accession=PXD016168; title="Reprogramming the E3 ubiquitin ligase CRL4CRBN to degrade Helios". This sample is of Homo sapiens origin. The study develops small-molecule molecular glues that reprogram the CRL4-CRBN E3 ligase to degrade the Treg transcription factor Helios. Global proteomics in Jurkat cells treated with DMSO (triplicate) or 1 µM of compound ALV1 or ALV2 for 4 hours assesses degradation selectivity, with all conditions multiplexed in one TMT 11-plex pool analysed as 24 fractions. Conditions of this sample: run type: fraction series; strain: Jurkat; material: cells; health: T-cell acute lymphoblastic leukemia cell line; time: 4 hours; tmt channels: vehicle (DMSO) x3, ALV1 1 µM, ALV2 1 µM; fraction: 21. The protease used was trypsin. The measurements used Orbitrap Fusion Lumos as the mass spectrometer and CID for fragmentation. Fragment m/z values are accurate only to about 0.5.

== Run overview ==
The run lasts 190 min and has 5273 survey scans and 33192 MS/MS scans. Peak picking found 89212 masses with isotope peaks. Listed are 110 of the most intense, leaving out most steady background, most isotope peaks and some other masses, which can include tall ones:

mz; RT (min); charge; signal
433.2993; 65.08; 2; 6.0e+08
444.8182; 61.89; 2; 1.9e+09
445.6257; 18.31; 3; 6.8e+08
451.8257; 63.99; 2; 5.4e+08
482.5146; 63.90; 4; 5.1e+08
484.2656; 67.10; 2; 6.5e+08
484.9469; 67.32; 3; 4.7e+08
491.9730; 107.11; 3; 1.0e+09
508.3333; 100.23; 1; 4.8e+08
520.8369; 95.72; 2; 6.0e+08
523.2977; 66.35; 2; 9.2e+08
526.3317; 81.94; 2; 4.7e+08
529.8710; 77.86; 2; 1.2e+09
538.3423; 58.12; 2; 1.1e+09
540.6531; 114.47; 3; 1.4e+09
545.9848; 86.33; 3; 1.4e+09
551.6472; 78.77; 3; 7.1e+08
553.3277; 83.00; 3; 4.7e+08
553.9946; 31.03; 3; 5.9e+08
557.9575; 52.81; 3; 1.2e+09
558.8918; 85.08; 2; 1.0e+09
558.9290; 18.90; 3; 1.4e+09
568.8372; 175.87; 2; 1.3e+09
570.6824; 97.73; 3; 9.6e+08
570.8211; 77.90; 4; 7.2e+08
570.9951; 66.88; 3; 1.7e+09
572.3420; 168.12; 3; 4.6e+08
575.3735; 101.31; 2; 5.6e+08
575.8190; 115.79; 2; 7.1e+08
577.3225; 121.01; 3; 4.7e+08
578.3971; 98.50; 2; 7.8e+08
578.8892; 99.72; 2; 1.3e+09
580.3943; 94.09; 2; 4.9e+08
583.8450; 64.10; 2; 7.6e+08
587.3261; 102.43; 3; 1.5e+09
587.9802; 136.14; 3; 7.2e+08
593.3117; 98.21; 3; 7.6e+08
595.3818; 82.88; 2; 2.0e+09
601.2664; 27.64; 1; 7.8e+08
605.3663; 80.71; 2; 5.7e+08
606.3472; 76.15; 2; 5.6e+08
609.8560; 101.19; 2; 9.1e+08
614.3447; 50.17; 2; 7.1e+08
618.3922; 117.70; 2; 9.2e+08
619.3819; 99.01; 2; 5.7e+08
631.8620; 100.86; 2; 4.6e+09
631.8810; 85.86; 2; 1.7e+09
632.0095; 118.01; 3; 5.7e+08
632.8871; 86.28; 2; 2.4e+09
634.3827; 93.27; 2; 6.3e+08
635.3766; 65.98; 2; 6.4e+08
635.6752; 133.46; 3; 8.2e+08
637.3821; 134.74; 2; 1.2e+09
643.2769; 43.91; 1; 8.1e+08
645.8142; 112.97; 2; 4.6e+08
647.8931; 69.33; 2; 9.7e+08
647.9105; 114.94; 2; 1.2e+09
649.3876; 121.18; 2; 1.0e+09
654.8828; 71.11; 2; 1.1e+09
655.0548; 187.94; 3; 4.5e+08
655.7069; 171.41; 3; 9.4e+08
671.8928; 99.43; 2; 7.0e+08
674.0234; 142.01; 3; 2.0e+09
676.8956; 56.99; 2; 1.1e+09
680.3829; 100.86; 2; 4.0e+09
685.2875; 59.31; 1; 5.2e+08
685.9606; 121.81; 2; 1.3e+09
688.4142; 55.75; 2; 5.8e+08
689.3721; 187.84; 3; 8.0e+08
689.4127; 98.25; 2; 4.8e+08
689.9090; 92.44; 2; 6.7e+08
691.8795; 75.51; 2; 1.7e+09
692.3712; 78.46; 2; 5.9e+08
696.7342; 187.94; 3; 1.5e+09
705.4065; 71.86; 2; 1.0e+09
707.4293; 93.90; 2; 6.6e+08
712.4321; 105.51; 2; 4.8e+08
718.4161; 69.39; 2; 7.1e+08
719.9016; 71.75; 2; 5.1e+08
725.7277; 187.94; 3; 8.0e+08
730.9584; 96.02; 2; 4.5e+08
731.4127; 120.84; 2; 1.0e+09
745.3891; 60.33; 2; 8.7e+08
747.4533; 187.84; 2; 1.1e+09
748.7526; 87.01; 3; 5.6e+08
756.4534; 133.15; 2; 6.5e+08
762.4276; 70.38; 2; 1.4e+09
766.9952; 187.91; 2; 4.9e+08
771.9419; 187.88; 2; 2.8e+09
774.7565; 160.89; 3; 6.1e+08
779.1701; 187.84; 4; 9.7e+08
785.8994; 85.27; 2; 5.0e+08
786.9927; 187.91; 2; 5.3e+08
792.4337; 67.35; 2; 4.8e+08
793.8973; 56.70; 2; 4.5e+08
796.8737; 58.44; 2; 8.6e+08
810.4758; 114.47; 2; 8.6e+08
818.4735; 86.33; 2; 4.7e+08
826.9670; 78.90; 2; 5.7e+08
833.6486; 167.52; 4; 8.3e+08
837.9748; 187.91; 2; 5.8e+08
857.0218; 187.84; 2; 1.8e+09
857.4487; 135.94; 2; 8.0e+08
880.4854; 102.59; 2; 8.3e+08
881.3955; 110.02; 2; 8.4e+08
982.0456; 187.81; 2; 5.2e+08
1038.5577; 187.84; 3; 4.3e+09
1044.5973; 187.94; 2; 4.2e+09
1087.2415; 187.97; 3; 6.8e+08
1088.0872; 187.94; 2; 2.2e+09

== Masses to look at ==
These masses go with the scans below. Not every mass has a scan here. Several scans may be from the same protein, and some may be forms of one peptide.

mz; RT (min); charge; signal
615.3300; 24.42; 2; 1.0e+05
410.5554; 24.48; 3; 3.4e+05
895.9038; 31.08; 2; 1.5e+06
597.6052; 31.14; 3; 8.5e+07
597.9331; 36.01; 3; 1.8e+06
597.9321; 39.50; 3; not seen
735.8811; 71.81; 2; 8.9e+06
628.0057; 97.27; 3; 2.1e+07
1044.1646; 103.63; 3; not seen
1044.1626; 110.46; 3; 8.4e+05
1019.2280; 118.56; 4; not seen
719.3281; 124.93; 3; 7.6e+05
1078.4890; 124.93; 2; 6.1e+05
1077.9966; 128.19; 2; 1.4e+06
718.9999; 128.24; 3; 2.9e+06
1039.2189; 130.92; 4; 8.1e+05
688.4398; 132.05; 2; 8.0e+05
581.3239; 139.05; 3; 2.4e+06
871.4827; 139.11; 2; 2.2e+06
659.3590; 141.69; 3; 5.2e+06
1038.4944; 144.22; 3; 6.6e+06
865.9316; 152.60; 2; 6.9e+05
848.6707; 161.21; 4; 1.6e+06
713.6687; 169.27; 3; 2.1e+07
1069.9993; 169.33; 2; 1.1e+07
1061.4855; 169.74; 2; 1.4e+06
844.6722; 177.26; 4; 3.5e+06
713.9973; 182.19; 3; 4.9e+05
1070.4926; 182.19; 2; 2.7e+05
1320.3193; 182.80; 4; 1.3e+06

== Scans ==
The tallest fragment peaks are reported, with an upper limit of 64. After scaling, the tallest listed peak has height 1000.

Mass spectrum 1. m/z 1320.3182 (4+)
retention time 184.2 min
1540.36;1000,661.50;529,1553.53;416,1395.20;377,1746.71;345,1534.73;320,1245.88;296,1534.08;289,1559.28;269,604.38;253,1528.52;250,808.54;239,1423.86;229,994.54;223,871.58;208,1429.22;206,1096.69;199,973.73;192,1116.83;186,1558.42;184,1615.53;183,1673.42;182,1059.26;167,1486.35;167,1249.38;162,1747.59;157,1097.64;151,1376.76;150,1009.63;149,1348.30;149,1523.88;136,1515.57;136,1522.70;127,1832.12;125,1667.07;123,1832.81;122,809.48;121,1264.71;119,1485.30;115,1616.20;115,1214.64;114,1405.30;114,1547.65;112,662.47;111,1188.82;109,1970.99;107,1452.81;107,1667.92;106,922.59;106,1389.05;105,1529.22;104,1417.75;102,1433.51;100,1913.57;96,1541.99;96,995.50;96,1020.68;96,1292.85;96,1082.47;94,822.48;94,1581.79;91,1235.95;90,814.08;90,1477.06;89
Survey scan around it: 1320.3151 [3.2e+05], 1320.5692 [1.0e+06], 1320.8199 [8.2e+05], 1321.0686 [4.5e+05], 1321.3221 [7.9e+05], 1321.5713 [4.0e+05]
Fragment assignments: -
Top candidate: no peptide assigned

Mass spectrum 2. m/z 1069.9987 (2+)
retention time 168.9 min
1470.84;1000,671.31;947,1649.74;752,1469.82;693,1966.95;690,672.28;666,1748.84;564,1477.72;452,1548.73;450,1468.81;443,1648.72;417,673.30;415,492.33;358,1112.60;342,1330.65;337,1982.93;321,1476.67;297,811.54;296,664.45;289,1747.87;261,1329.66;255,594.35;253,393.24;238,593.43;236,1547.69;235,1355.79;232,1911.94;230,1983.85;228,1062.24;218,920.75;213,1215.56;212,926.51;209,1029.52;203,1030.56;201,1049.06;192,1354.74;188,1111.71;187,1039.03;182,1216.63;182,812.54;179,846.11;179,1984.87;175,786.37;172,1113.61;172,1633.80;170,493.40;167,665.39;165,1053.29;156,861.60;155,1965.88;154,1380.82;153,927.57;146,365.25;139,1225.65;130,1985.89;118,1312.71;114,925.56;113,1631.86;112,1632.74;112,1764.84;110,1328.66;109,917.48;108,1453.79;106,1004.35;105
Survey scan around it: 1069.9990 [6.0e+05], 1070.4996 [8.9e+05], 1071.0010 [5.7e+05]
Fragment assignments: {"y5": 671.31, "y6": 786.37, "y11": 1328.66, "b1": 393.24, "b2": 492.33, "b3": 593.43, "b4": 664.45, "b5": 811.54, "b6": 925.56, "b8": 1111.71, "b11": 1468.81, "b12": 1631.86, "a1": 365.25, "b4 M+1": 665.39, "b5 M+1": 812.54, "b12 M+1": 1632.74}
Top candidate: [TMT6plex]-YVTAFNGELEDYMSDR [high]
Source protein: DNA repair protein XRCC1 (XRCC1, P18887)

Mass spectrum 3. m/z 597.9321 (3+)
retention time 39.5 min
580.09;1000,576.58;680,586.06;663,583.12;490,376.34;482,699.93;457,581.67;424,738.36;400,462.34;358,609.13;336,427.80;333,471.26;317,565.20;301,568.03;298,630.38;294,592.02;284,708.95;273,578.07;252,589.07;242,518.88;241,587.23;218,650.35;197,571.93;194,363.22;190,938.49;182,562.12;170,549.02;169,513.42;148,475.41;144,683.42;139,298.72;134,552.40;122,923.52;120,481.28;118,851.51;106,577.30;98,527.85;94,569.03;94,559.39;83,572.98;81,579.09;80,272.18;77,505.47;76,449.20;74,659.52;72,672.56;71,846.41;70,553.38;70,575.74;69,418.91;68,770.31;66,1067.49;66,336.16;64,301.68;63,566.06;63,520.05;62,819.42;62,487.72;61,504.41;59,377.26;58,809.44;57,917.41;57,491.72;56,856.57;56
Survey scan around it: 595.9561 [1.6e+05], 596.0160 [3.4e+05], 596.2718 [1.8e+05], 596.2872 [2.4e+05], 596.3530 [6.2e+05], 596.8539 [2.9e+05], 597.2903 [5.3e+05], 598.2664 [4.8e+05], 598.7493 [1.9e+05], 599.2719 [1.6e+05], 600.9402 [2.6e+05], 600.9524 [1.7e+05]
Fragment assignments: {"y2": 336.16, "y3": 449.20, "y4": 609.13, "y5": 738.36, "y6": 851.51, "y7": 938.49, "y8": 1067.49, "b2": 481.28, "b3++": 298.72, "b4++": 363.22, "b5++": 427.80, "b6++": 471.26, "b7++": 527.85, "b9++": 672.56, "b6-H2O": 923.52, "b6-H2O++": 462.34, "b7-H2O++": 518.88}
Top candidate: [TMT6plex]-NHDEESLEC[Carbamidomethyl]LC[Carbamidomethyl]R[Deamidated] [medium]
Source protein: Eukaryotic translation initiation factor 4 gamma 3 (EIF4G3, O43432) (or a close relative), if the peptide is right

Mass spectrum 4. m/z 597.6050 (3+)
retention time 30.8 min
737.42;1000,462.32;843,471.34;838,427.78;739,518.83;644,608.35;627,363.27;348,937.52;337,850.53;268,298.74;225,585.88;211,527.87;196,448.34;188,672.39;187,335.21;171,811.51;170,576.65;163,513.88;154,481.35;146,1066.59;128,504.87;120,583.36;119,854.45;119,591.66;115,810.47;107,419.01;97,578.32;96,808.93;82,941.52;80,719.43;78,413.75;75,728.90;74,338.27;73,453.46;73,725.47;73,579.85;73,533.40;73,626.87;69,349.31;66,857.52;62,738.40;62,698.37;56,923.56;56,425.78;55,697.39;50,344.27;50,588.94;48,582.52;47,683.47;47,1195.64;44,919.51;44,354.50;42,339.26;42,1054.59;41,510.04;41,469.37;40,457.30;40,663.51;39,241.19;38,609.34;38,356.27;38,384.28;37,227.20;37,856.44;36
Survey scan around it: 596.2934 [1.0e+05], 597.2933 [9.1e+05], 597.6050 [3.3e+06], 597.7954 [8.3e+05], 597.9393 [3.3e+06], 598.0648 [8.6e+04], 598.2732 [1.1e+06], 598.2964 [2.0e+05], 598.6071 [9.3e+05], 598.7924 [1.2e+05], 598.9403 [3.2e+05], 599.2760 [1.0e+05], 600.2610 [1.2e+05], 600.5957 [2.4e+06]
Fragment assignments: {"y2": 335.21, "y3": 448.34, "y4": 608.35, "y5": 737.42, "y6": 850.53, "y6++": 425.78, "y7": 937.52, "y7++": 469.37, "y8": 1066.59, "y9": 1195.64, "b1": 344.27, "b2": 481.35, "b2++": 241.19, "b3++": 298.74, "b4": 725.47, "b4++": 363.27, "b5": 854.45, "b5++": 427.78, "b6": 941.52, "b6++": 471.34, "b7": 1054.59, "b7++": 527.87, "b9++": 672.39, "b10++": 728.90, "b11++": 808.93, "y5-H2O": 719.43, "y7-H2O": 919.51, "b3-H2O": 578.32, "b6-H2O": 923.56, "b6-H2O++": 462.32, "b7-H2O++": 518.83, "b8-H2O++": 583.36, "b9-H2O++": 663.51, "a2": 453.46, "a4": 697.39, "parent-H2O+++": 591.66, "y4 M+1": 609.34, "y5 M+1": 738.40}
Top candidate: [TMT6plex]-NHDEESLEC[Carbamidomethyl]LC[Carbamidomethyl]R [high]
Source protein: Eukaryotic translation initiation factor 4 gamma 3 (EIF4G3, O43432) (or a close relative)

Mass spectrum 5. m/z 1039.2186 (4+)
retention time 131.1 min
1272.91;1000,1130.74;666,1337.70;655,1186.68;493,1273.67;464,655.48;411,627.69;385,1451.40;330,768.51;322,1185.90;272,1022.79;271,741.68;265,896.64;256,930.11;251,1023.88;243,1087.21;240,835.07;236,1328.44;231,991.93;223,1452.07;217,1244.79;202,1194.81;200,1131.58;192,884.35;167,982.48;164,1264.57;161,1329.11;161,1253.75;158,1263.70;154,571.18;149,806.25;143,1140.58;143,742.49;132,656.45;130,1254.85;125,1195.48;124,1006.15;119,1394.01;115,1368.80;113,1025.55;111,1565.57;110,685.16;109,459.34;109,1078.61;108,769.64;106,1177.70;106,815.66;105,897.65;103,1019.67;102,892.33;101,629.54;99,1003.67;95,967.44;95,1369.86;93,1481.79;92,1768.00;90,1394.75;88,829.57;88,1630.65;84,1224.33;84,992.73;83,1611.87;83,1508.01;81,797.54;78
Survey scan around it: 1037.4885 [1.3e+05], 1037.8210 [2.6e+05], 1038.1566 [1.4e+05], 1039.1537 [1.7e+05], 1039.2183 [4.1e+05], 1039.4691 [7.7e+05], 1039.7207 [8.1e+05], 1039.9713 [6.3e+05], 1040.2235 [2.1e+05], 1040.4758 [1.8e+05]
Fragment assignments: {"y10++": 629.54, "y14++": 815.66, "y16++": 930.11, "y18++": 1022.79, "y20++": 1130.74, "y21++": 1194.81, "y23++": 1272.91, "y25++": 1394.01, "y26++": 1451.40, "y27++": 1508.01, "y28++": 1565.57, "b3": 459.34, "b5": 655.48, "b6": 768.51, "b7": 896.64, "b8": 1025.55, "b9": 1140.58, "b10": 1253.75, "b10++": 627.69, "b11": 1368.80, "b12": 1481.79, "y19++ or y29+++": 1087.21, "b5 M+1": 656.45, "b6 M+1": 769.64, "b7 M+1": 897.65, "b10 M+1": 1254.85, "b11 M+1": 1369.86}
Top candidate: [TMT6plex]-AASPVLQEDIDIEGVQSEGQDNGAEDS[Phospho]GDTEDELRR [low]; or [TMT6plex]-AASPVLQEDIDIEGVQS[Phospho]EGQDNGAEDSGDTEDELRR [very low]; or [TMT6plex]-AASPVLQEDIDIEGVQSEGQDNGAEDSGDT[Phospho]EDELRR [very low]
The doubt is over which residue is modified.
Source protein: DNA repair protein XRCC1 (XRCC1, P18887)

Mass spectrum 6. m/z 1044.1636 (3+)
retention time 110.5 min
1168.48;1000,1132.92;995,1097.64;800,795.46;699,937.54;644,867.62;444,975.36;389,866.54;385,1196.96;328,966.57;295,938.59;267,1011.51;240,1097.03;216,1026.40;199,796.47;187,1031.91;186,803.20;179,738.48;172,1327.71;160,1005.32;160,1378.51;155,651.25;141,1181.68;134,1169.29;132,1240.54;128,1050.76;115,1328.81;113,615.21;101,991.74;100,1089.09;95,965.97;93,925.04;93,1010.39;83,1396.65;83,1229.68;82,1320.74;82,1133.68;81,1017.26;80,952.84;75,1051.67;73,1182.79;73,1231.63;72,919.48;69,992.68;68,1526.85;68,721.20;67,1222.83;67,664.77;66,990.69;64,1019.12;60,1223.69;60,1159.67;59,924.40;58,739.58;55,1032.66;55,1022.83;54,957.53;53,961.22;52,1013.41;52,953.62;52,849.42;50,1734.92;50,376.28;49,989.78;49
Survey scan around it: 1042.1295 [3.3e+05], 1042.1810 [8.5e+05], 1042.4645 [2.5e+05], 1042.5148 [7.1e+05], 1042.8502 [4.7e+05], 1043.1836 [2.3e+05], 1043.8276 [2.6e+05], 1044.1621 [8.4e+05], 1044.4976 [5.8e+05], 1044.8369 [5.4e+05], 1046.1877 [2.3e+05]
Fragment assignments: {"y1": 376.28, "y4": 738.48, "y5": 795.46, "y6": 866.54, "y7": 937.54, "y8": 1050.76, "y9": 1181.68, "y11": 1396.65, "b10++": 615.21, "b11": 1327.71, "b13++": 803.20, "b14++": 867.62, "b15++": 924.40, "b16++": 975.36, "b18++": 1097.03, "b19++": 1132.92, "b20++": 1168.48, "b21++": 1196.96, "b22++": 1240.54, "y6-NH3": 849.42, "y7-H2O": 919.48, "y8-H2O": 1032.66, "b16-H2O++": 965.97, "y4 M+1": 739.58, "y5 M+1": 796.47, "y7 M+1": 938.59, "y9 M+1": 1182.79, "b11 M+1": 1328.81}
Top candidate: [TMT6plex]-GHAAEISDM[Oxidation]AVNYENTMIAAGSC[Carbamidomethyl]DK[TMT6plex] with an M+1 precursor [low]; or [TMT6plex]-GHAAEISDM[Oxidation]AVN[Deamidated]YENTMIAAGSC[Carbamidomethyl]DK[TMT6plex] [very low]; or [TMT6plex]-GHAAEISDM[Oxidation]AVNYEN[Deamidated]TMIAAGSC[Carbamidomethyl]DK[TMT6plex] [very low]; or [TMT6plex]-GHSAEISDMAVNYENTMIAAGSC[Carbamidomethyl]DK[TMT6plex] with an M+1 precursor [very low]
Source protein: PH-interacting protein (PHIP, Q8WWQ0)

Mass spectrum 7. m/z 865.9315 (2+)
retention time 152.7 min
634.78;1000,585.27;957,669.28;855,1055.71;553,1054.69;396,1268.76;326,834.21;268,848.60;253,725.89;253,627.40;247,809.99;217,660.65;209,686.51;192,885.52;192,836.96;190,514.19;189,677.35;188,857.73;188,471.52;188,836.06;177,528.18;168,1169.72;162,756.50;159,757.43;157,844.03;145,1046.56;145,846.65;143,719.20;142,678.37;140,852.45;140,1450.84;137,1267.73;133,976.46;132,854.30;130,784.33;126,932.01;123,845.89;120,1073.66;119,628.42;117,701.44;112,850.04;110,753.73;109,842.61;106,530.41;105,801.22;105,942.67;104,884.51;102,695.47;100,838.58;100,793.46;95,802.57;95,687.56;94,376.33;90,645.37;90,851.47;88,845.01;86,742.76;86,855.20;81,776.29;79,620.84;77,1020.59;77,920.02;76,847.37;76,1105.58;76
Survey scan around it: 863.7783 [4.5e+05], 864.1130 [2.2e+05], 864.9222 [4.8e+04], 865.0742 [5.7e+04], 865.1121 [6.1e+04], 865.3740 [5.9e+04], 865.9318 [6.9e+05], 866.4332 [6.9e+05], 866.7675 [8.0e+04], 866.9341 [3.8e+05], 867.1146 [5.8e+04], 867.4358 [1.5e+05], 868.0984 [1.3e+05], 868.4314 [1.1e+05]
Fragment assignments: -
Top candidate: no peptide assigned

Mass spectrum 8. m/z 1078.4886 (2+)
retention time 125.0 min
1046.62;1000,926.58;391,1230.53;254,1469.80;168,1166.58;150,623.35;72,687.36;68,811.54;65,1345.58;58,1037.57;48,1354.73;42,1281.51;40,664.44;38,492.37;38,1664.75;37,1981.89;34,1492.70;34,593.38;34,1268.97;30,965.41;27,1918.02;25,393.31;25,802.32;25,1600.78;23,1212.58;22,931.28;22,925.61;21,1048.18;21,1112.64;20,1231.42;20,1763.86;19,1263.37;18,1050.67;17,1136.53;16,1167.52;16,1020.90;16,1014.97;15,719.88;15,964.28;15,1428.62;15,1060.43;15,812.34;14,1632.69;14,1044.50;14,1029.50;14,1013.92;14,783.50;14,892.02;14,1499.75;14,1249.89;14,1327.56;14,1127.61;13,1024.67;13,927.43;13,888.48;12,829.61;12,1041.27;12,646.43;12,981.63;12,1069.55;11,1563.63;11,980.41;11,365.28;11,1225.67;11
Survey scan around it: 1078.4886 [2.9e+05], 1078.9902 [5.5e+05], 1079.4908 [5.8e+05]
Compared with scan 2, this peptide measures about 16.98 Da heavier. The peaks in common include that scan's b1, b2, b3, b4 and b5. Moved by the same mass: scan 2's y11 to 1345.58.
Fragment assignments: {"y5": 687.36, "y6": 802.32, "y7": 931.28, "y10": 1230.53, "y11": 1345.58, "y12": 1492.70, "y14": 1664.75, "b1": 393.31, "b2": 492.37, "b3": 593.38, "b4": 664.44, "b5": 811.54, "b6": 926.58, "b8": 1112.64, "b9": 1225.67, "b10": 1354.73, "b11": 1469.80, "b15": 1981.89, "y10-H2O": 1212.58, "b7-H2O": 965.41, "b6 M+1": 927.43, "y10 M+1": 1231.42}
Top candidate: [TMT6plex]-YVTAFN[Deamidated]GELEDYM[Oxidation]SDR [high]
Source protein: DNA repair protein XRCC1 (XRCC1, P18887)

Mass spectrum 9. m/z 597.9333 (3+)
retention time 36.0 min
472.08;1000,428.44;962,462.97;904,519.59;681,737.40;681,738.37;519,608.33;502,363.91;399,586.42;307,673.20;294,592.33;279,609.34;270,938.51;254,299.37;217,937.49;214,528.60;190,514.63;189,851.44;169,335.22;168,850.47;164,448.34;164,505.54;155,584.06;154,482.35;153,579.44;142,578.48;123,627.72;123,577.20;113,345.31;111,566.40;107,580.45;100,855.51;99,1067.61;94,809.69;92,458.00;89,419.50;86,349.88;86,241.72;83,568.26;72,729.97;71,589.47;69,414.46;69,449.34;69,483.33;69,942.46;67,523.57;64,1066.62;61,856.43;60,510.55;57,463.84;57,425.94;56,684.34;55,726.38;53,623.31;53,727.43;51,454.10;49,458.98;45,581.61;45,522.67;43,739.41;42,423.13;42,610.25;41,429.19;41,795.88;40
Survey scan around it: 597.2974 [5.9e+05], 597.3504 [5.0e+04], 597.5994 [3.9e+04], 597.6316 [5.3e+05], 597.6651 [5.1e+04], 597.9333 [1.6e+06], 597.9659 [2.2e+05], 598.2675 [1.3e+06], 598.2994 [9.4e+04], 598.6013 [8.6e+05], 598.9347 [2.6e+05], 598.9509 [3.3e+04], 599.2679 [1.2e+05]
Against scan 4, this peptide measures about 0.98 Da heavier. Shared peaks include that scan's y2, y3, y4, y5, y6, y6++, y7 and y8.
Fragment assignments: {"y2": 335.22, "y3": 448.34, "y4": 608.33, "y5": 737.40, "y6": 850.47, "y6++": 425.94, "y7": 937.49, "y8": 1066.62, "b1": 345.31, "b2": 482.35, "b2++": 241.72, "b3++": 299.37, "b4": 726.38, "b4++": 363.91, "b5": 855.51, "b5++": 428.44, "b6": 942.46, "b6++": 472.08, "b7++": 528.60, "b9++": 673.20, "b11++": 809.69, "y9-H2O++": 589.47, "b6-H2O++": 462.97, "b7-H2O++": 519.59, "b8-H2O++": 584.06, "parent-H2O+++": 592.33, "y3 M+1": 449.34, "b5 M+1": 856.43}
Top candidate: [TMT6plex]-N[Deamidated]HDEESLEC[Carbamidomethyl]LC[Carbamidomethyl]R [high]
Source protein: Eukaryotic translation initiation factor 4 gamma 3 (EIF4G3, O43432) (or a close relative)

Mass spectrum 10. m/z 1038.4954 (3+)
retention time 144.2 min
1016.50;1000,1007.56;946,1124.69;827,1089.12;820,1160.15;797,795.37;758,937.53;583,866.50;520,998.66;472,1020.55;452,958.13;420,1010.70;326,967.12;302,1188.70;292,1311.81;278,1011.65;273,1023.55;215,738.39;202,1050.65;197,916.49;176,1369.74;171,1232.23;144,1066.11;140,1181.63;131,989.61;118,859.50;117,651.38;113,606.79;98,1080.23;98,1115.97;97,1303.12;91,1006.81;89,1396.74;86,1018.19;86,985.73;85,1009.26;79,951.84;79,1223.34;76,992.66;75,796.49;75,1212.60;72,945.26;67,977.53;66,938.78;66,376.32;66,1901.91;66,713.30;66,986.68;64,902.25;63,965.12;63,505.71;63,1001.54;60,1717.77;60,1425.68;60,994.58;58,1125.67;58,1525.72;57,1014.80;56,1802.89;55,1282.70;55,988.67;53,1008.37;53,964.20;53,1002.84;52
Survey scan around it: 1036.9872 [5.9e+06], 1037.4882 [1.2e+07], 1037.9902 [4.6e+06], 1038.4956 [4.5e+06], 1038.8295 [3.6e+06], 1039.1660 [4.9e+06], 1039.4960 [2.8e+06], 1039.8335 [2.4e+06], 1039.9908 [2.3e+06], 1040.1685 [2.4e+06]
Fragment assignments: {"y1": 376.32, "y3": 651.38, "y4": 738.39, "y5": 795.37, "y6": 866.50, "y7": 937.53, "y8": 1050.65, "y9": 1181.63, "y10": 1282.70, "y11": 1396.74, "y12": 1525.72, "y14": 1802.89, "y14++": 902.25, "y15": 1901.91, "y15++": 951.84, "b8": 1010.70, "b10": 1212.60, "b10++": 606.79, "b11": 1311.81, "b12": 1425.68, "b12++": 713.30, "b14": 1717.77, "b14++": 859.50, "b15++": 916.49, "b16++": 967.12, "b18++": 1089.12, "b19++": 1124.69, "b20++": 1160.15, "b21++": 1188.70, "b22++": 1232.23, "b24++": 1369.74, "b8-H2O": 992.66, "b16-H2O++": 958.13, "b17-H2O++": 1023.55, "b18-H2O++": 1080.23, "b22-H2O++": 1223.34, "b23-H2O++": 1303.12, "b19-H2O++ or b19-NH3++": 1115.97, "y5 M+1": 796.49}
Top candidate: [TMT6plex]-GHAAEISDMAVNYENTMIAAGSC[Carbamidomethyl]DK[TMT6plex] [high]
Source protein: PH-interacting protein (PHIP, Q8WWQ0)

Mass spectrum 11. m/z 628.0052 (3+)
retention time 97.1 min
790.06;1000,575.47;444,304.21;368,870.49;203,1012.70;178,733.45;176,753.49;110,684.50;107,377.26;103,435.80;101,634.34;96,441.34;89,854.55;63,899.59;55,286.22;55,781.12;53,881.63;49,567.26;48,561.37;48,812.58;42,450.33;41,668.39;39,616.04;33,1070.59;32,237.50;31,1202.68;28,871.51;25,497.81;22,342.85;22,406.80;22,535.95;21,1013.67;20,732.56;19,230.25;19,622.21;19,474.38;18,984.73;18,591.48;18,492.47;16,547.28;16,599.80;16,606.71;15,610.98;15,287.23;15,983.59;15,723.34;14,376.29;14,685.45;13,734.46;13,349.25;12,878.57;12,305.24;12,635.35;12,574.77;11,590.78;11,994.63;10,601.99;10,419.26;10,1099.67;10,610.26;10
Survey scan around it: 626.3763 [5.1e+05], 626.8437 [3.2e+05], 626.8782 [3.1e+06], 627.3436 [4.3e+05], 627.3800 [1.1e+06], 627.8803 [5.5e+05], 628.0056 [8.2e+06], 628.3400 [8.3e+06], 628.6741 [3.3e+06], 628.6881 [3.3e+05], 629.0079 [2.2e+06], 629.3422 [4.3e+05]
Fragment assignments: {"y2": 304.21, "y5": 634.34, "y6": 733.45, "y7": 870.49, "y7++": 435.80, "y8": 983.59, "y9": 1070.59, "y9++": 535.95, "y13++": 753.49, "b1": 377.26, "b4": 684.50, "b4++": 342.85, "b5": 812.58, "b5++": 406.80, "b6": 899.59, "b6++": 450.33, "b7": 1012.70, "b8++": 575.47, "b10++": 668.39, "b12++": 790.06, "b13++": 854.55, "b6-H2O": 881.63, "b7-H2O++": 497.81, "b9-H2O++": 616.04, "b12-H2O++": 781.12, "y5 M+1": 635.35, "b4 M+1": 685.45, "y6 M+1": 734.46, "y7 M+1": 871.51, "b7 M+1": 1013.67}
Top candidate: [TMT6plex]-FPPIQSIHVSQDER [high]
Source protein: H(+)/Cl(-) exchange transporter 7 (CLCN7, P51798)

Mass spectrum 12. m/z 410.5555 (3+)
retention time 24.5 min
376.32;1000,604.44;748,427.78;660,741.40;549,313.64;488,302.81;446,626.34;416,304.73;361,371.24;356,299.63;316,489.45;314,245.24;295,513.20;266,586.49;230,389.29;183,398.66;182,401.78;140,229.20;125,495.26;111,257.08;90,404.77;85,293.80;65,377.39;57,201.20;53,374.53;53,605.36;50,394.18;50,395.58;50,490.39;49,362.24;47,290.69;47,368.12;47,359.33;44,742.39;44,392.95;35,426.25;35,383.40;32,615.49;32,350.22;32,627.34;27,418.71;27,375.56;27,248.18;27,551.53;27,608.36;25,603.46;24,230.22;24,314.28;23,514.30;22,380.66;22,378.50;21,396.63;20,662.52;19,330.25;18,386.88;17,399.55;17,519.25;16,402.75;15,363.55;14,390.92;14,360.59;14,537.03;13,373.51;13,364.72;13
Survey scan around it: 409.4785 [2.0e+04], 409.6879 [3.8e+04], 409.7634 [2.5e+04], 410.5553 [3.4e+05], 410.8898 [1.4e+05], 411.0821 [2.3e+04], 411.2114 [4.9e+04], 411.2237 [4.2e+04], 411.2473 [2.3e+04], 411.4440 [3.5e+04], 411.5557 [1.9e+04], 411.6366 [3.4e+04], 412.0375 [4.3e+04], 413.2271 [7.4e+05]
Fragment assignments: {"y1": 376.32, "y2": 489.45, "y2++": 245.24, "y3": 604.44, "y3++": 302.81, "b3": 426.25, "b4": 513.20, "b4++": 257.08, "b5": 626.34, "b5++": 313.64, "b6": 741.40, "b6++": 371.24, "b7++": 427.78, "y3-H2O": 586.49, "b4-H2O": 495.26, "b5-H2O": 608.36, "b5-H2O++": 304.73, "parent-H2O+++": 404.77, "y1 M+1": 377.39, "y2 M+1": 490.39, "b4 M+1": 514.30, "y3 M+1": 605.36, "b5 M+1": 627.34, "b6 M+1": 742.39}
Top candidate: HQC[Carbamidomethyl]SIDLK[TMT6plex] [high]
Source protein: Protein DDI1 homolog 2 (DDI2, Q5TDH0) (or a close relative)

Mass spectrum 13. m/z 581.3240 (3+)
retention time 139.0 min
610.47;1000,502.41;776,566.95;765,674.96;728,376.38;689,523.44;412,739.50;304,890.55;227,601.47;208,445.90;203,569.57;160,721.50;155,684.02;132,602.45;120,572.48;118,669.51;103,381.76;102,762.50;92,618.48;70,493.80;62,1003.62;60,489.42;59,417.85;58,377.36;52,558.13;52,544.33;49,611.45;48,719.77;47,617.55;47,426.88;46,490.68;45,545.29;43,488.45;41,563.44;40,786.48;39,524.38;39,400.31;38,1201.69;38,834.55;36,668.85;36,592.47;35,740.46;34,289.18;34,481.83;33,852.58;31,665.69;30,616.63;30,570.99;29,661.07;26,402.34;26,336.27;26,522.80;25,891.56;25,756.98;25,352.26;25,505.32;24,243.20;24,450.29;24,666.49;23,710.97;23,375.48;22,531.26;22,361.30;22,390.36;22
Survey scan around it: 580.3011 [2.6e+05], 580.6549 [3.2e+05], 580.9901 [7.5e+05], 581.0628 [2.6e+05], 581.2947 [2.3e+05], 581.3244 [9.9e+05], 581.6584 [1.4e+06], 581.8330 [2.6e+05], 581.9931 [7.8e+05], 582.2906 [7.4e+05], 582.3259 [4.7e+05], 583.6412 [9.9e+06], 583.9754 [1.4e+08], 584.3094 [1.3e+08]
Fragment assignments: {"y1": 376.38, "y2": 523.44, "y3": 610.47, "y4": 739.50, "y5": 852.58, "y5++": 426.88, "y7++": 570.99, "b2": 402.34, "b3": 489.42, "b5": 762.50, "b5++": 381.76, "b6": 890.55, "b6++": 445.90, "b7": 1003.62, "b7++": 502.41, "b8++": 566.95, "b10++": 684.02, "y3-H2O": 592.47, "y4-H2O": 721.50, "y5-H2O": 834.55, "b9-H2O": 1201.69, "b9-H2O++": 601.47, "b10-H2O++": 674.96, "y1 M+1": 377.36, "y2 M+1": 524.38, "y3 M+1": 611.45, "y4 M+1": 740.46, "b6 M+1": 891.56}
Top candidate: [TMT6plex]-TASLC[Carbamidomethyl]QLESFK[TMT6plex] [high]
Source protein: Tumor protein p63-regulated gene 1-like protein (TPRG1L, Q5T0D9)

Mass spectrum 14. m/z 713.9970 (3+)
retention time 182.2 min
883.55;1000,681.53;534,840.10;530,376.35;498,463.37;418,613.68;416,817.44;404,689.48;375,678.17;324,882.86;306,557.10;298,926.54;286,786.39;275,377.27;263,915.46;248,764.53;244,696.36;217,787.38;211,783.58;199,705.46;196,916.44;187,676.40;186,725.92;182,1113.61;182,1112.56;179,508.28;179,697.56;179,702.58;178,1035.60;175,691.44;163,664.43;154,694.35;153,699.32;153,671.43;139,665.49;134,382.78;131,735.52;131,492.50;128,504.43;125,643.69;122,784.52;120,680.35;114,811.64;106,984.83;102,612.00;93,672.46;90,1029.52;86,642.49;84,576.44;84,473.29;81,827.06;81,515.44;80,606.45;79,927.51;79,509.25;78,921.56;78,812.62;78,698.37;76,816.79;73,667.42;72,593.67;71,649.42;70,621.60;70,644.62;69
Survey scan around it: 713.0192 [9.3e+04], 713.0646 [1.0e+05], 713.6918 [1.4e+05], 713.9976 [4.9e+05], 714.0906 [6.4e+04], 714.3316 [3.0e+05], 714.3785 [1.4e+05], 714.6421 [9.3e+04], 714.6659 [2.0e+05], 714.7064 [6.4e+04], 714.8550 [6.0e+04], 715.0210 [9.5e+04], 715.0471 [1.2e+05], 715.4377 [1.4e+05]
Relative to scan 2, this peptide measures about 0.99 Da heavier. Recurring here: scan 2's b4, b5, y5 and y6.
Fragment assignments: {"y3": 377.27, "y4": 508.28, "y5": 671.43, "y6": 786.39, "y7": 915.46, "b4": 664.43, "b5": 811.64, "b6": 926.54, "b8": 1112.56, "b8++": 557.10, "b9++": 613.68, "b10++": 678.17, "b11++": 735.52, "b13++": 882.86, "a5": 783.58, "b2 or b7++": 492.50, "y4 M+1": 509.25, "b6 M+1": 927.51}
Top candidate: [TMT6plex]-YVTAFN[Deamidated]GELEDYMSDR [fairly high]
Source protein: DNA repair protein XRCC1 (XRCC1, P18887)

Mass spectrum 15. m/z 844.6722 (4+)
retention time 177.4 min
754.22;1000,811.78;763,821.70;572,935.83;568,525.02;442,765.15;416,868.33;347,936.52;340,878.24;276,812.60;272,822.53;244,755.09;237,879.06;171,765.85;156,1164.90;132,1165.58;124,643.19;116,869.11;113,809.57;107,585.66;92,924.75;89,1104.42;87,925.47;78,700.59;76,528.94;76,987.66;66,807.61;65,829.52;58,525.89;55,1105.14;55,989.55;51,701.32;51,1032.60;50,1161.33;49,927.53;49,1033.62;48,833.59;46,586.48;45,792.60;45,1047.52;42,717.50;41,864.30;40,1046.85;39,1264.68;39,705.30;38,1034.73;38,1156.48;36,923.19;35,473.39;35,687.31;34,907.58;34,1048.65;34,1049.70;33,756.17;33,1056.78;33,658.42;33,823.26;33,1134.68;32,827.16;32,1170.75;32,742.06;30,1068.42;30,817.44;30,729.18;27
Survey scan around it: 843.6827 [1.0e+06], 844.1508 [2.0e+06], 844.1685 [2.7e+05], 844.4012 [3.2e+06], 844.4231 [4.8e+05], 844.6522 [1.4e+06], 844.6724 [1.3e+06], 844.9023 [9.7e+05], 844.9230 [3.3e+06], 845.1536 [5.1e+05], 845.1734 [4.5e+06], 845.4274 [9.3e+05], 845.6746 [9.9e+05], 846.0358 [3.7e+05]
Fragment assignments: {"y2": 473.39, "y4": 717.50, "y7++": 525.02, "y11++": 754.22, "y13++": 868.33, "y14++": 924.75, "y17++": 1104.42, "b7": 927.53, "b9++": 585.66, "b10++": 643.19, "b12++": 765.15, "b13++": 821.70, "b14++": 878.24, "b15++": 935.83, "b19++": 1164.90}
Top candidate: [TMT6plex]-VGHMSSVELDDELLDPDMDPPHPFPK[TMT6plex] [high]
Source protein: H(+)/Cl(-) exchange transporter 7 (CLCN7, P51798)

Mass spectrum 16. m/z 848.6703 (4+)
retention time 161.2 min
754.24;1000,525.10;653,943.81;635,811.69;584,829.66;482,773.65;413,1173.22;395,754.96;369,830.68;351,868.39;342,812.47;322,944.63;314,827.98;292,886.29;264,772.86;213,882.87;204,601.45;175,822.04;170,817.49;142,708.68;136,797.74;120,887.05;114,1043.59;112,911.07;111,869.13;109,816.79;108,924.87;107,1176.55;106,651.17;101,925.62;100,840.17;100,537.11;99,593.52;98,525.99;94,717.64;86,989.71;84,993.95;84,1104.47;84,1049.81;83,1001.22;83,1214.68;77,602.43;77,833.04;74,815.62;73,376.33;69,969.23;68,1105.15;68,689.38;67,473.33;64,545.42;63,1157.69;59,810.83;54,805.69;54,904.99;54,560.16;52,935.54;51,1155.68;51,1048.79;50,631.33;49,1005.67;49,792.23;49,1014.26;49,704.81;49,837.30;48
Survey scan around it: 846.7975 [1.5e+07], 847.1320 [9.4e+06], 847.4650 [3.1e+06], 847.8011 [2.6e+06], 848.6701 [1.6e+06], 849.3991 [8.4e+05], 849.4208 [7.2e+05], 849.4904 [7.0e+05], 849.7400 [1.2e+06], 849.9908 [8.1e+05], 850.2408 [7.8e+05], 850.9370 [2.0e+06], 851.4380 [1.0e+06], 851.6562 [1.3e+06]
Relative to scan 15, the neutral mass is about 15.99 Da heavier. The peaks in common include that scan's y2, y4, y7++, y11++, y13++ and y17++. Moved by the same mass, divided by the ion's charge: that scan's b9++ to 593.52, b10++ to 651.17, b12++ to 772.86, b13++ to 829.66, b14++ to 886.29.
Fragment assignments: {"y1": 376.33, "y2": 473.33, "y4": 717.64, "y7": 1048.79, "y7++": 525.10, "y11++": 754.24, "y12++": 811.69, "y13++": 868.39, "y17++": 1104.47, "b8++": 537.11, "b9++": 593.52, "b10++": 651.17, "b11++": 708.68, "b12++": 772.86, "b13++": 829.66, "b14++": 886.29, "b15++": 943.81, "b17++": 1049.81, "b7-H2O": 925.62, "y14++ or b23+++": 924.87}
Top candidate: [TMT6plex]-VGHM[Oxidation]SSVELDDELLDPDMDPPHPFPK[TMT6plex] [high]
Source protein: H(+)/Cl(-) exchange transporter 7 (CLCN7, P51798)

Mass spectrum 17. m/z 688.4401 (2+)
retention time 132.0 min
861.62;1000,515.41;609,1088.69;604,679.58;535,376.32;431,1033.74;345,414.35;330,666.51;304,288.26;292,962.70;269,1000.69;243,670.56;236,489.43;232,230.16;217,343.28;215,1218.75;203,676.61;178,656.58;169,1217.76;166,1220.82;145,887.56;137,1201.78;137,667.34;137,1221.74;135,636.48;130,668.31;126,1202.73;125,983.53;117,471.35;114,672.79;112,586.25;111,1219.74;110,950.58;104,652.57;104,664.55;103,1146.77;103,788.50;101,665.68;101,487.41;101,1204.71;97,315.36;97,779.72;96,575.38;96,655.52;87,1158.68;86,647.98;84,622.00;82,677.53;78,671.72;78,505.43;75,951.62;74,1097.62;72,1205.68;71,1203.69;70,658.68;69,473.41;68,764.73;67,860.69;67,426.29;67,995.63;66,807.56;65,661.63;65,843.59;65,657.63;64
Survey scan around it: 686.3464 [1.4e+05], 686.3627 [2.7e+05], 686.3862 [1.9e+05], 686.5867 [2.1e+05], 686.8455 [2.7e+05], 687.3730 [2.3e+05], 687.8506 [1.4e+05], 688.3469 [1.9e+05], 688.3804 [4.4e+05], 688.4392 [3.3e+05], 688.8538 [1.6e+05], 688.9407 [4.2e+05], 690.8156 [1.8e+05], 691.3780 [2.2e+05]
Fragment assignments: {"y1": 376.32, "y2": 489.43, "y3": 636.48, "y4": 764.73, "y5": 861.62, "y6": 962.70, "y7": 1033.74, "b1": 343.28, "b2": 414.35, "b3": 515.41, "b6": 887.56, "b7": 1000.69, "y2-H2O": 471.35, "y5-H2O": 843.59, "a1": 315.36, "a3": 487.41, "parent-H2O++": 679.58}
Top candidate: [TMT6plex]-LATPQFIK[TMT6plex] [low]; or [TMT6plex]-LATPQFLK[TMT6plex] [low]
The sequence fits with Ile and with Leu.
Source protein: Circadian locomoter output cycles protein kaput (CLOCK, O15516) (or a close relative)

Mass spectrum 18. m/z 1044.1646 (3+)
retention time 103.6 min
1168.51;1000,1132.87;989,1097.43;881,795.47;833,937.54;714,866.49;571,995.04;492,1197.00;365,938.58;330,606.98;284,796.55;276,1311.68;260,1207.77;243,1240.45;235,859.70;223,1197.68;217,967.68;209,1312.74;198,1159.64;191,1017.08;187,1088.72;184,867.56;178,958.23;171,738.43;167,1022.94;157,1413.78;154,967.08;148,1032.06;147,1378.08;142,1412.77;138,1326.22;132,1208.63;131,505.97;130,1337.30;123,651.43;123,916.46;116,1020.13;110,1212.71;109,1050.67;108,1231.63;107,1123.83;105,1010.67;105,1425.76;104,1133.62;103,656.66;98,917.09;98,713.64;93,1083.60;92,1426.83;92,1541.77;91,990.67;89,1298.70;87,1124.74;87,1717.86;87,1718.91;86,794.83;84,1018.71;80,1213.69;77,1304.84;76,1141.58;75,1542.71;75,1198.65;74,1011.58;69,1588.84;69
Fragment assignments: {"y3": 651.43, "y4": 738.43, "y5": 795.47, "y6": 866.49, "y7": 937.54, "y8": 1050.67, "y9": 1197.68, "y10": 1298.70, "y11": 1412.77, "y12": 1541.77, "y16++": 995.04, "b8": 1010.67, "b8++": 505.97, "b9": 1141.58, "b10": 1212.71, "b10++": 606.98, "b11": 1311.68, "b11++": 656.66, "b12": 1425.76, "b12++": 713.64, "b13": 1588.84, "b13++": 794.83, "b14": 1717.86, "b14++": 859.70, "b15++": 916.46, "b16++": 967.08, "b18++": 1097.43, "b19++": 1132.87, "b20++": 1168.51, "b21++": 1197.00, "b22++": 1240.45, "b24++": 1378.08, "b16-H2O++": 958.23, "b19-H2O++": 1123.83, "y5 M+1": 796.55, "y7 M+1": 938.58, "b8 M+1": 1011.58, "y9 M+1": 1198.65, "b10 M+1": 1213.69, "b11 M+1": 1312.74, "b12 M+1": 1426.83, "y12 M+1": 1542.71, "b14 M+1": 1718.91}
Top candidate: [TMT6plex]-GHAAEISDMAVNYENTM[Oxidation]IAAGSC[Carbamidomethyl]DK[TMT6plex] with an M+1 precursor [medium]; or [TMT6plex]-GHAAEISDMAVNYEN[Deamidated]TM[Oxidation]IAAGSC[Carbamidomethyl]DK[TMT6plex] [very low]
The extra dalton could be deamidation or an isotope peak.
Source protein: PH-interacting protein (PHIP, Q8WWQ0)

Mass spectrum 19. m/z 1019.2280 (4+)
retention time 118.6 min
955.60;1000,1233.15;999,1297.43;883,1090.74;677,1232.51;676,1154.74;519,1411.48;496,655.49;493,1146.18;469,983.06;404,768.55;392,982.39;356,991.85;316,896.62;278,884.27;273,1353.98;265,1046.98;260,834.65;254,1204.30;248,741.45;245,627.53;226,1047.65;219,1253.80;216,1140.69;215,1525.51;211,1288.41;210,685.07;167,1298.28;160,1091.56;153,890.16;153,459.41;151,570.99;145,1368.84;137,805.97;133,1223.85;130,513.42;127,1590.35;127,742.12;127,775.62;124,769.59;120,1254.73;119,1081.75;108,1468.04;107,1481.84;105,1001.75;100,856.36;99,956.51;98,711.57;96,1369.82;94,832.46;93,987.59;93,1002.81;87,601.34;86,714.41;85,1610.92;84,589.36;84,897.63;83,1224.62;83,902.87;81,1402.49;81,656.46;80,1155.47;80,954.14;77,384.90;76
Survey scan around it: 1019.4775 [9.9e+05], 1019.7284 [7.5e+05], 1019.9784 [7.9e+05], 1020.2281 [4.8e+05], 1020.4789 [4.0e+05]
Fragment assignments: {"y10++": 589.36, "y12++": 711.57, "y14++": 775.62, "y15++": 832.46, "y16++": 890.16, "y17++": 954.14, "y18++": 982.39, "y19++": 1046.98, "y20++": 1090.74, "y21++": 1154.74, "y22++": 1204.30, "y23++": 1232.51, "y24++": 1297.43, "y25++": 1353.98, "y25+++": 902.87, "y26++": 1411.48, "y27++": 1468.04, "y28++": 1525.51, "b3": 459.41, "b5": 655.49, "b6": 768.55, "b6++": 384.90, "b7": 896.62, "b9": 1140.69, "b9++": 570.99, "b10": 1253.80, "b11": 1368.84, "b11++": 685.07, "b12": 1481.84, "b13": 1610.92, "b14++": 834.65, "a5 or b10++": 627.53, "b5 M+1": 656.46, "b6 M+1": 769.59, "b7 M+1": 897.63, "b10 M+1": 1254.73, "b11 M+1": 1369.82}
Top candidate: [TMT6plex]-AASPVLQEDIDIEGVQSEGQDNGAEDSGDTEDELRR [high]
Source protein: DNA repair protein XRCC1 (XRCC1, P18887)

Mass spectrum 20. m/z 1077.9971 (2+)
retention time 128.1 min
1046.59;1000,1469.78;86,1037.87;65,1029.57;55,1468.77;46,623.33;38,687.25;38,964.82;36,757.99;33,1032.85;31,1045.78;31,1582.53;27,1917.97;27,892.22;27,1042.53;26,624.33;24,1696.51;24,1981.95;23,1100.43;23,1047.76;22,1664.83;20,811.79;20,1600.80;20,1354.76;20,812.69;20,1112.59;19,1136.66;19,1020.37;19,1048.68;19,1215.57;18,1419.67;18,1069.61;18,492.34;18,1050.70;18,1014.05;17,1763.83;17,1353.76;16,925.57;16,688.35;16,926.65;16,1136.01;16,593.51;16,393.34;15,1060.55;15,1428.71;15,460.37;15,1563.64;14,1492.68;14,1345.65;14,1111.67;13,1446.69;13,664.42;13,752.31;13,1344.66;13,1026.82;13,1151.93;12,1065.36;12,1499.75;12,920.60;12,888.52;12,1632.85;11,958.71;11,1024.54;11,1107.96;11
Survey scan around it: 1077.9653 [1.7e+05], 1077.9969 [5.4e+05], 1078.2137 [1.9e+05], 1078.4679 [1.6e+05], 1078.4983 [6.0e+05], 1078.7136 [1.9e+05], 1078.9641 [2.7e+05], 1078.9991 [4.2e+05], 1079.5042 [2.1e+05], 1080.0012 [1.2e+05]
Fragment assignments: {"y5": 687.25, "b11": 1468.77, "y5 M+1": 688.35}
Top candidate: [TMT6plex]-YVTAFNGELEDYM[Oxidation]SDR [fairly high]
Source protein: DNA repair protein XRCC1 (XRCC1, P18887)

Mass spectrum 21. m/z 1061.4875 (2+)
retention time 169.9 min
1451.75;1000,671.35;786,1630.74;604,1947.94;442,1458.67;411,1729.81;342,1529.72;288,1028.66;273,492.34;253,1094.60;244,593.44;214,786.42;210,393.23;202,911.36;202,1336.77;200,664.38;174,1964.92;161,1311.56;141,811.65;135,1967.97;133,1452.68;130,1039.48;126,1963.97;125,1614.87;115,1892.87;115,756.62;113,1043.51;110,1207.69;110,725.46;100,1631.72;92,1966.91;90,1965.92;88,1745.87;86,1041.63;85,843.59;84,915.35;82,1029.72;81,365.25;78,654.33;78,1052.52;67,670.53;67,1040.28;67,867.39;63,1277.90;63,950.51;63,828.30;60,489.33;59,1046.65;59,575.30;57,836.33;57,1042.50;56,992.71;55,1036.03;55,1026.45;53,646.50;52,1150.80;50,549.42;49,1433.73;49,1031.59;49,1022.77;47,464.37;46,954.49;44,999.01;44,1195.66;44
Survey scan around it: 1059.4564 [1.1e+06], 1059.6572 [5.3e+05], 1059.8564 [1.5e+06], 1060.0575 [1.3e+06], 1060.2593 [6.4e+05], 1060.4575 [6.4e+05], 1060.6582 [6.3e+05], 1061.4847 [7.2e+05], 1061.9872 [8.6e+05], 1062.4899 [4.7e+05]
Against scan 2, the neutral mass is about 17.02 Da lighter. Shared peaks include that scan's b1, b2, b3, b4, b5, y5 and y6. Moved by the same mass: scan 2's b8 to 1094.60, b11 to 1451.75, b12 to 1614.87, y11 to 1311.56.
Fragment assignments: {"y5": 671.35, "y6": 786.42, "y7": 915.35, "y8": 1028.66, "y11": 1311.56, "y12": 1458.67, "y13": 1529.72, "y14": 1630.74, "y15": 1729.81, "b1": 393.23, "b2": 492.34, "b3": 593.44, "b4": 664.38, "b5": 811.65, "b8": 1094.60, "b9": 1207.69, "b10": 1336.77, "b11": 1451.75, "b12": 1614.87, "b13": 1745.87, "b15": 1947.94, "y5-NH3": 654.33, "y13-H2O++": 756.62, "b3-H2O": 575.30, "b4-H2O": 646.50, "b11-H2O": 1433.73, "a1": 365.25, "a2": 464.37, "parent-H2O++": 1052.52, "y8 M+1": 1029.72, "b11 M+1": 1452.68, "y14 M+1": 1631.72}
Top candidate: [TMT6plex]-YVTAFN[Ammonia-loss]GELEDYMSDR [medium]
Source protein: DNA repair protein XRCC1 (XRCC1, P18887), if the peptide is right

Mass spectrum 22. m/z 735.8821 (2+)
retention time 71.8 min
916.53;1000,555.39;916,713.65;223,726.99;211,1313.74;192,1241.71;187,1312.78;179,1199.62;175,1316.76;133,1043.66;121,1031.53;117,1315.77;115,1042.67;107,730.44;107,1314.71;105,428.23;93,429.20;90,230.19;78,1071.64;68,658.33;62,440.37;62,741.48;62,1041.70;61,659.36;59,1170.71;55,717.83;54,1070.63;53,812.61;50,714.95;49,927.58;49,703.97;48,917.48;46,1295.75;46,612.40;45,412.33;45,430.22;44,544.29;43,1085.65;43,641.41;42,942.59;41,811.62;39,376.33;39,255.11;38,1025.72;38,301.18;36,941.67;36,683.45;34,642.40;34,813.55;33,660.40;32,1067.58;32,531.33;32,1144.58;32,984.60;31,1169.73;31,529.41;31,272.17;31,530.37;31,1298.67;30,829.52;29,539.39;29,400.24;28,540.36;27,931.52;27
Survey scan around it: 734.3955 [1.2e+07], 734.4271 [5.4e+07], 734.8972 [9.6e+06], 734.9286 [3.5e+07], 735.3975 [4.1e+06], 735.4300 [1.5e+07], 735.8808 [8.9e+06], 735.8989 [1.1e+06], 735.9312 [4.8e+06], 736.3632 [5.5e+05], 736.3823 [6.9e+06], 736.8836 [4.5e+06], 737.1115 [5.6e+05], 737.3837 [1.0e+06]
Fragment assignments: {"y2": 272.17, "y5": 544.29, "y6": 730.44, "y8": 916.53, "y9": 1031.53, "y10": 1144.58, "b2": 440.37, "b3": 555.39, "b4": 612.40, "b5": 741.48, "b6": 927.58, "b7": 984.60, "b8": 1085.65, "b9": 1199.62, "y2-NH3": 255.11, "b8-H2O": 1067.58, "a2": 412.33, "parent-H2O++": 726.99, "y8 M+1": 917.48}
Top candidate: [TMT6plex]-PLDGEWGTNPR [high]
Source protein: PH-interacting protein (PHIP, Q8WWQ0)

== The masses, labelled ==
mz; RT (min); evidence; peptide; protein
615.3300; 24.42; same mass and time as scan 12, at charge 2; HQC[Carbamidomethyl]SIDLK[TMT6plex]; DDI2 (or a close relative)
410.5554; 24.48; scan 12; HQC[Carbamidomethyl]SIDLK[TMT6plex]; DDI2 (or a close relative)
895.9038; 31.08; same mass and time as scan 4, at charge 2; [TMT6plex]-NHDEESLEC[Carbamidomethyl]LC[Carbamidomethyl]R; EIF4G3 (or a close relative)
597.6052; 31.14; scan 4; [TMT6plex]-NHDEESLEC[Carbamidomethyl]LC[Carbamidomethyl]R; EIF4G3 (or a close relative)
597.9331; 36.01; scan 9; [TMT6plex]-N[Deamidated]HDEESLEC[Carbamidomethyl]LC[Carbamidomethyl]R; EIF4G3 (or a close relative)
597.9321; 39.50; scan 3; [TMT6plex]-NHDEESLEC[Carbamidomethyl]LC[Carbamidomethyl]R[Deamidated] (uncertain); EIF4G3 (or a close relative), if the peptide is right
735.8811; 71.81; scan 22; [TMT6plex]-PLDGEWGTNPR; PHIP
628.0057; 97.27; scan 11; [TMT6plex]-FPPIQSIHVSQDER; CLCN7
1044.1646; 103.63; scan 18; [TMT6plex]-GHAAEISDMAVNYENTM[Oxidation]IAAGSC[Carbamidomethyl]DK[TMT6plex] with an M+1 precursor (uncertain); PHIP
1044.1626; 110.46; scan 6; [TMT6plex]-GHAAEISDM[Oxidation]AVNYENTMIAAGSC[Carbamidomethyl]DK[TMT6plex] with an M+1 precursor (uncertain); PHIP
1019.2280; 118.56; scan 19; [TMT6plex]-AASPVLQEDIDIEGVQSEGQDNGAEDSGDTEDELRR; XRCC1
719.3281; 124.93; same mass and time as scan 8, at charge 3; [TMT6plex]-YVTAFN[Deamidated]GELEDYM[Oxidation]SDR; XRCC1
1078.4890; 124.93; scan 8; [TMT6plex]-YVTAFN[Deamidated]GELEDYM[Oxidation]SDR; XRCC1
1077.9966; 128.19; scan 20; [TMT6plex]-YVTAFNGELEDYM[Oxidation]SDR; XRCC1
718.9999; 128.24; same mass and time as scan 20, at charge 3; [TMT6plex]-YVTAFNGELEDYM[Oxidation]SDR; XRCC1
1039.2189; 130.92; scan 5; [TMT6plex]-AASPVLQEDIDIEGVQSEGQDNGAEDS[Phospho]GDTEDELRR (site uncertain); XRCC1
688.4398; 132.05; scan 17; [TMT6plex]-LATPQFIK[TMT6plex] (I or L uncertain); CLOCK (or a close relative)
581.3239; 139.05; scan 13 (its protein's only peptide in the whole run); [TMT6plex]-TASLC[Carbamidomethyl]QLESFK[TMT6plex]; TPRG1L (rests on one peptide)
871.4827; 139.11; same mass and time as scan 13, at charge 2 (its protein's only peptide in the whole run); [TMT6plex]-TASLC[Carbamidomethyl]QLESFK[TMT6plex]; TPRG1L (rests on one peptide)
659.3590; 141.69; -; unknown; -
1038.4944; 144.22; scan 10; [TMT6plex]-GHAAEISDMAVNYENTMIAAGSC[Carbamidomethyl]DK[TMT6plex]; PHIP
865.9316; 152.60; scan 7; unknown; -
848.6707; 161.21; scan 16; [TMT6plex]-VGHM[Oxidation]SSVELDDELLDPDMDPPHPFPK[TMT6plex]; CLCN7
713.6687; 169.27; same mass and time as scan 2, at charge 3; [TMT6plex]-YVTAFNGELEDYMSDR; XRCC1
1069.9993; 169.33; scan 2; [TMT6plex]-YVTAFNGELEDYMSDR; XRCC1
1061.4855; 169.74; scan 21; [TMT6plex]-YVTAFN[Ammonia-loss]GELEDYMSDR (uncertain); XRCC1, if the peptide is right
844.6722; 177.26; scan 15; [TMT6plex]-VGHMSSVELDDELLDPDMDPPHPFPK[TMT6plex]; CLCN7
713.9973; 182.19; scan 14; [TMT6plex]-YVTAFN[Deamidated]GELEDYMSDR; XRCC1
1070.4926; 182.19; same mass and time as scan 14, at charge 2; [TMT6plex]-YVTAFN[Deamidated]GELEDYMSDR; XRCC1
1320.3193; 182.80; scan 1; unknown; -

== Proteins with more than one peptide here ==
- Scans 2, 5, 8, 14, 19 and 20: 2 peptides of DNA repair protein XRCC1 (XRCC1, P18887). These scans cover residues 459-494 and 565-580 of its 633 residues. Scan 21 may belong here too.
- Scans 6, 10, 18 and 22: 2 peptides of PH-interacting protein (PHIP, Q8WWQ0). These scans cover residues 223-247 and 1151-1161 of its 1821 residues.
- Scans 11, 15 and 16: 2 peptides of H(+)/Cl(-) exchange transporter 7 (CLCN7, P51798). These scans cover residues 56-81 and 718-731 of its 805 residues.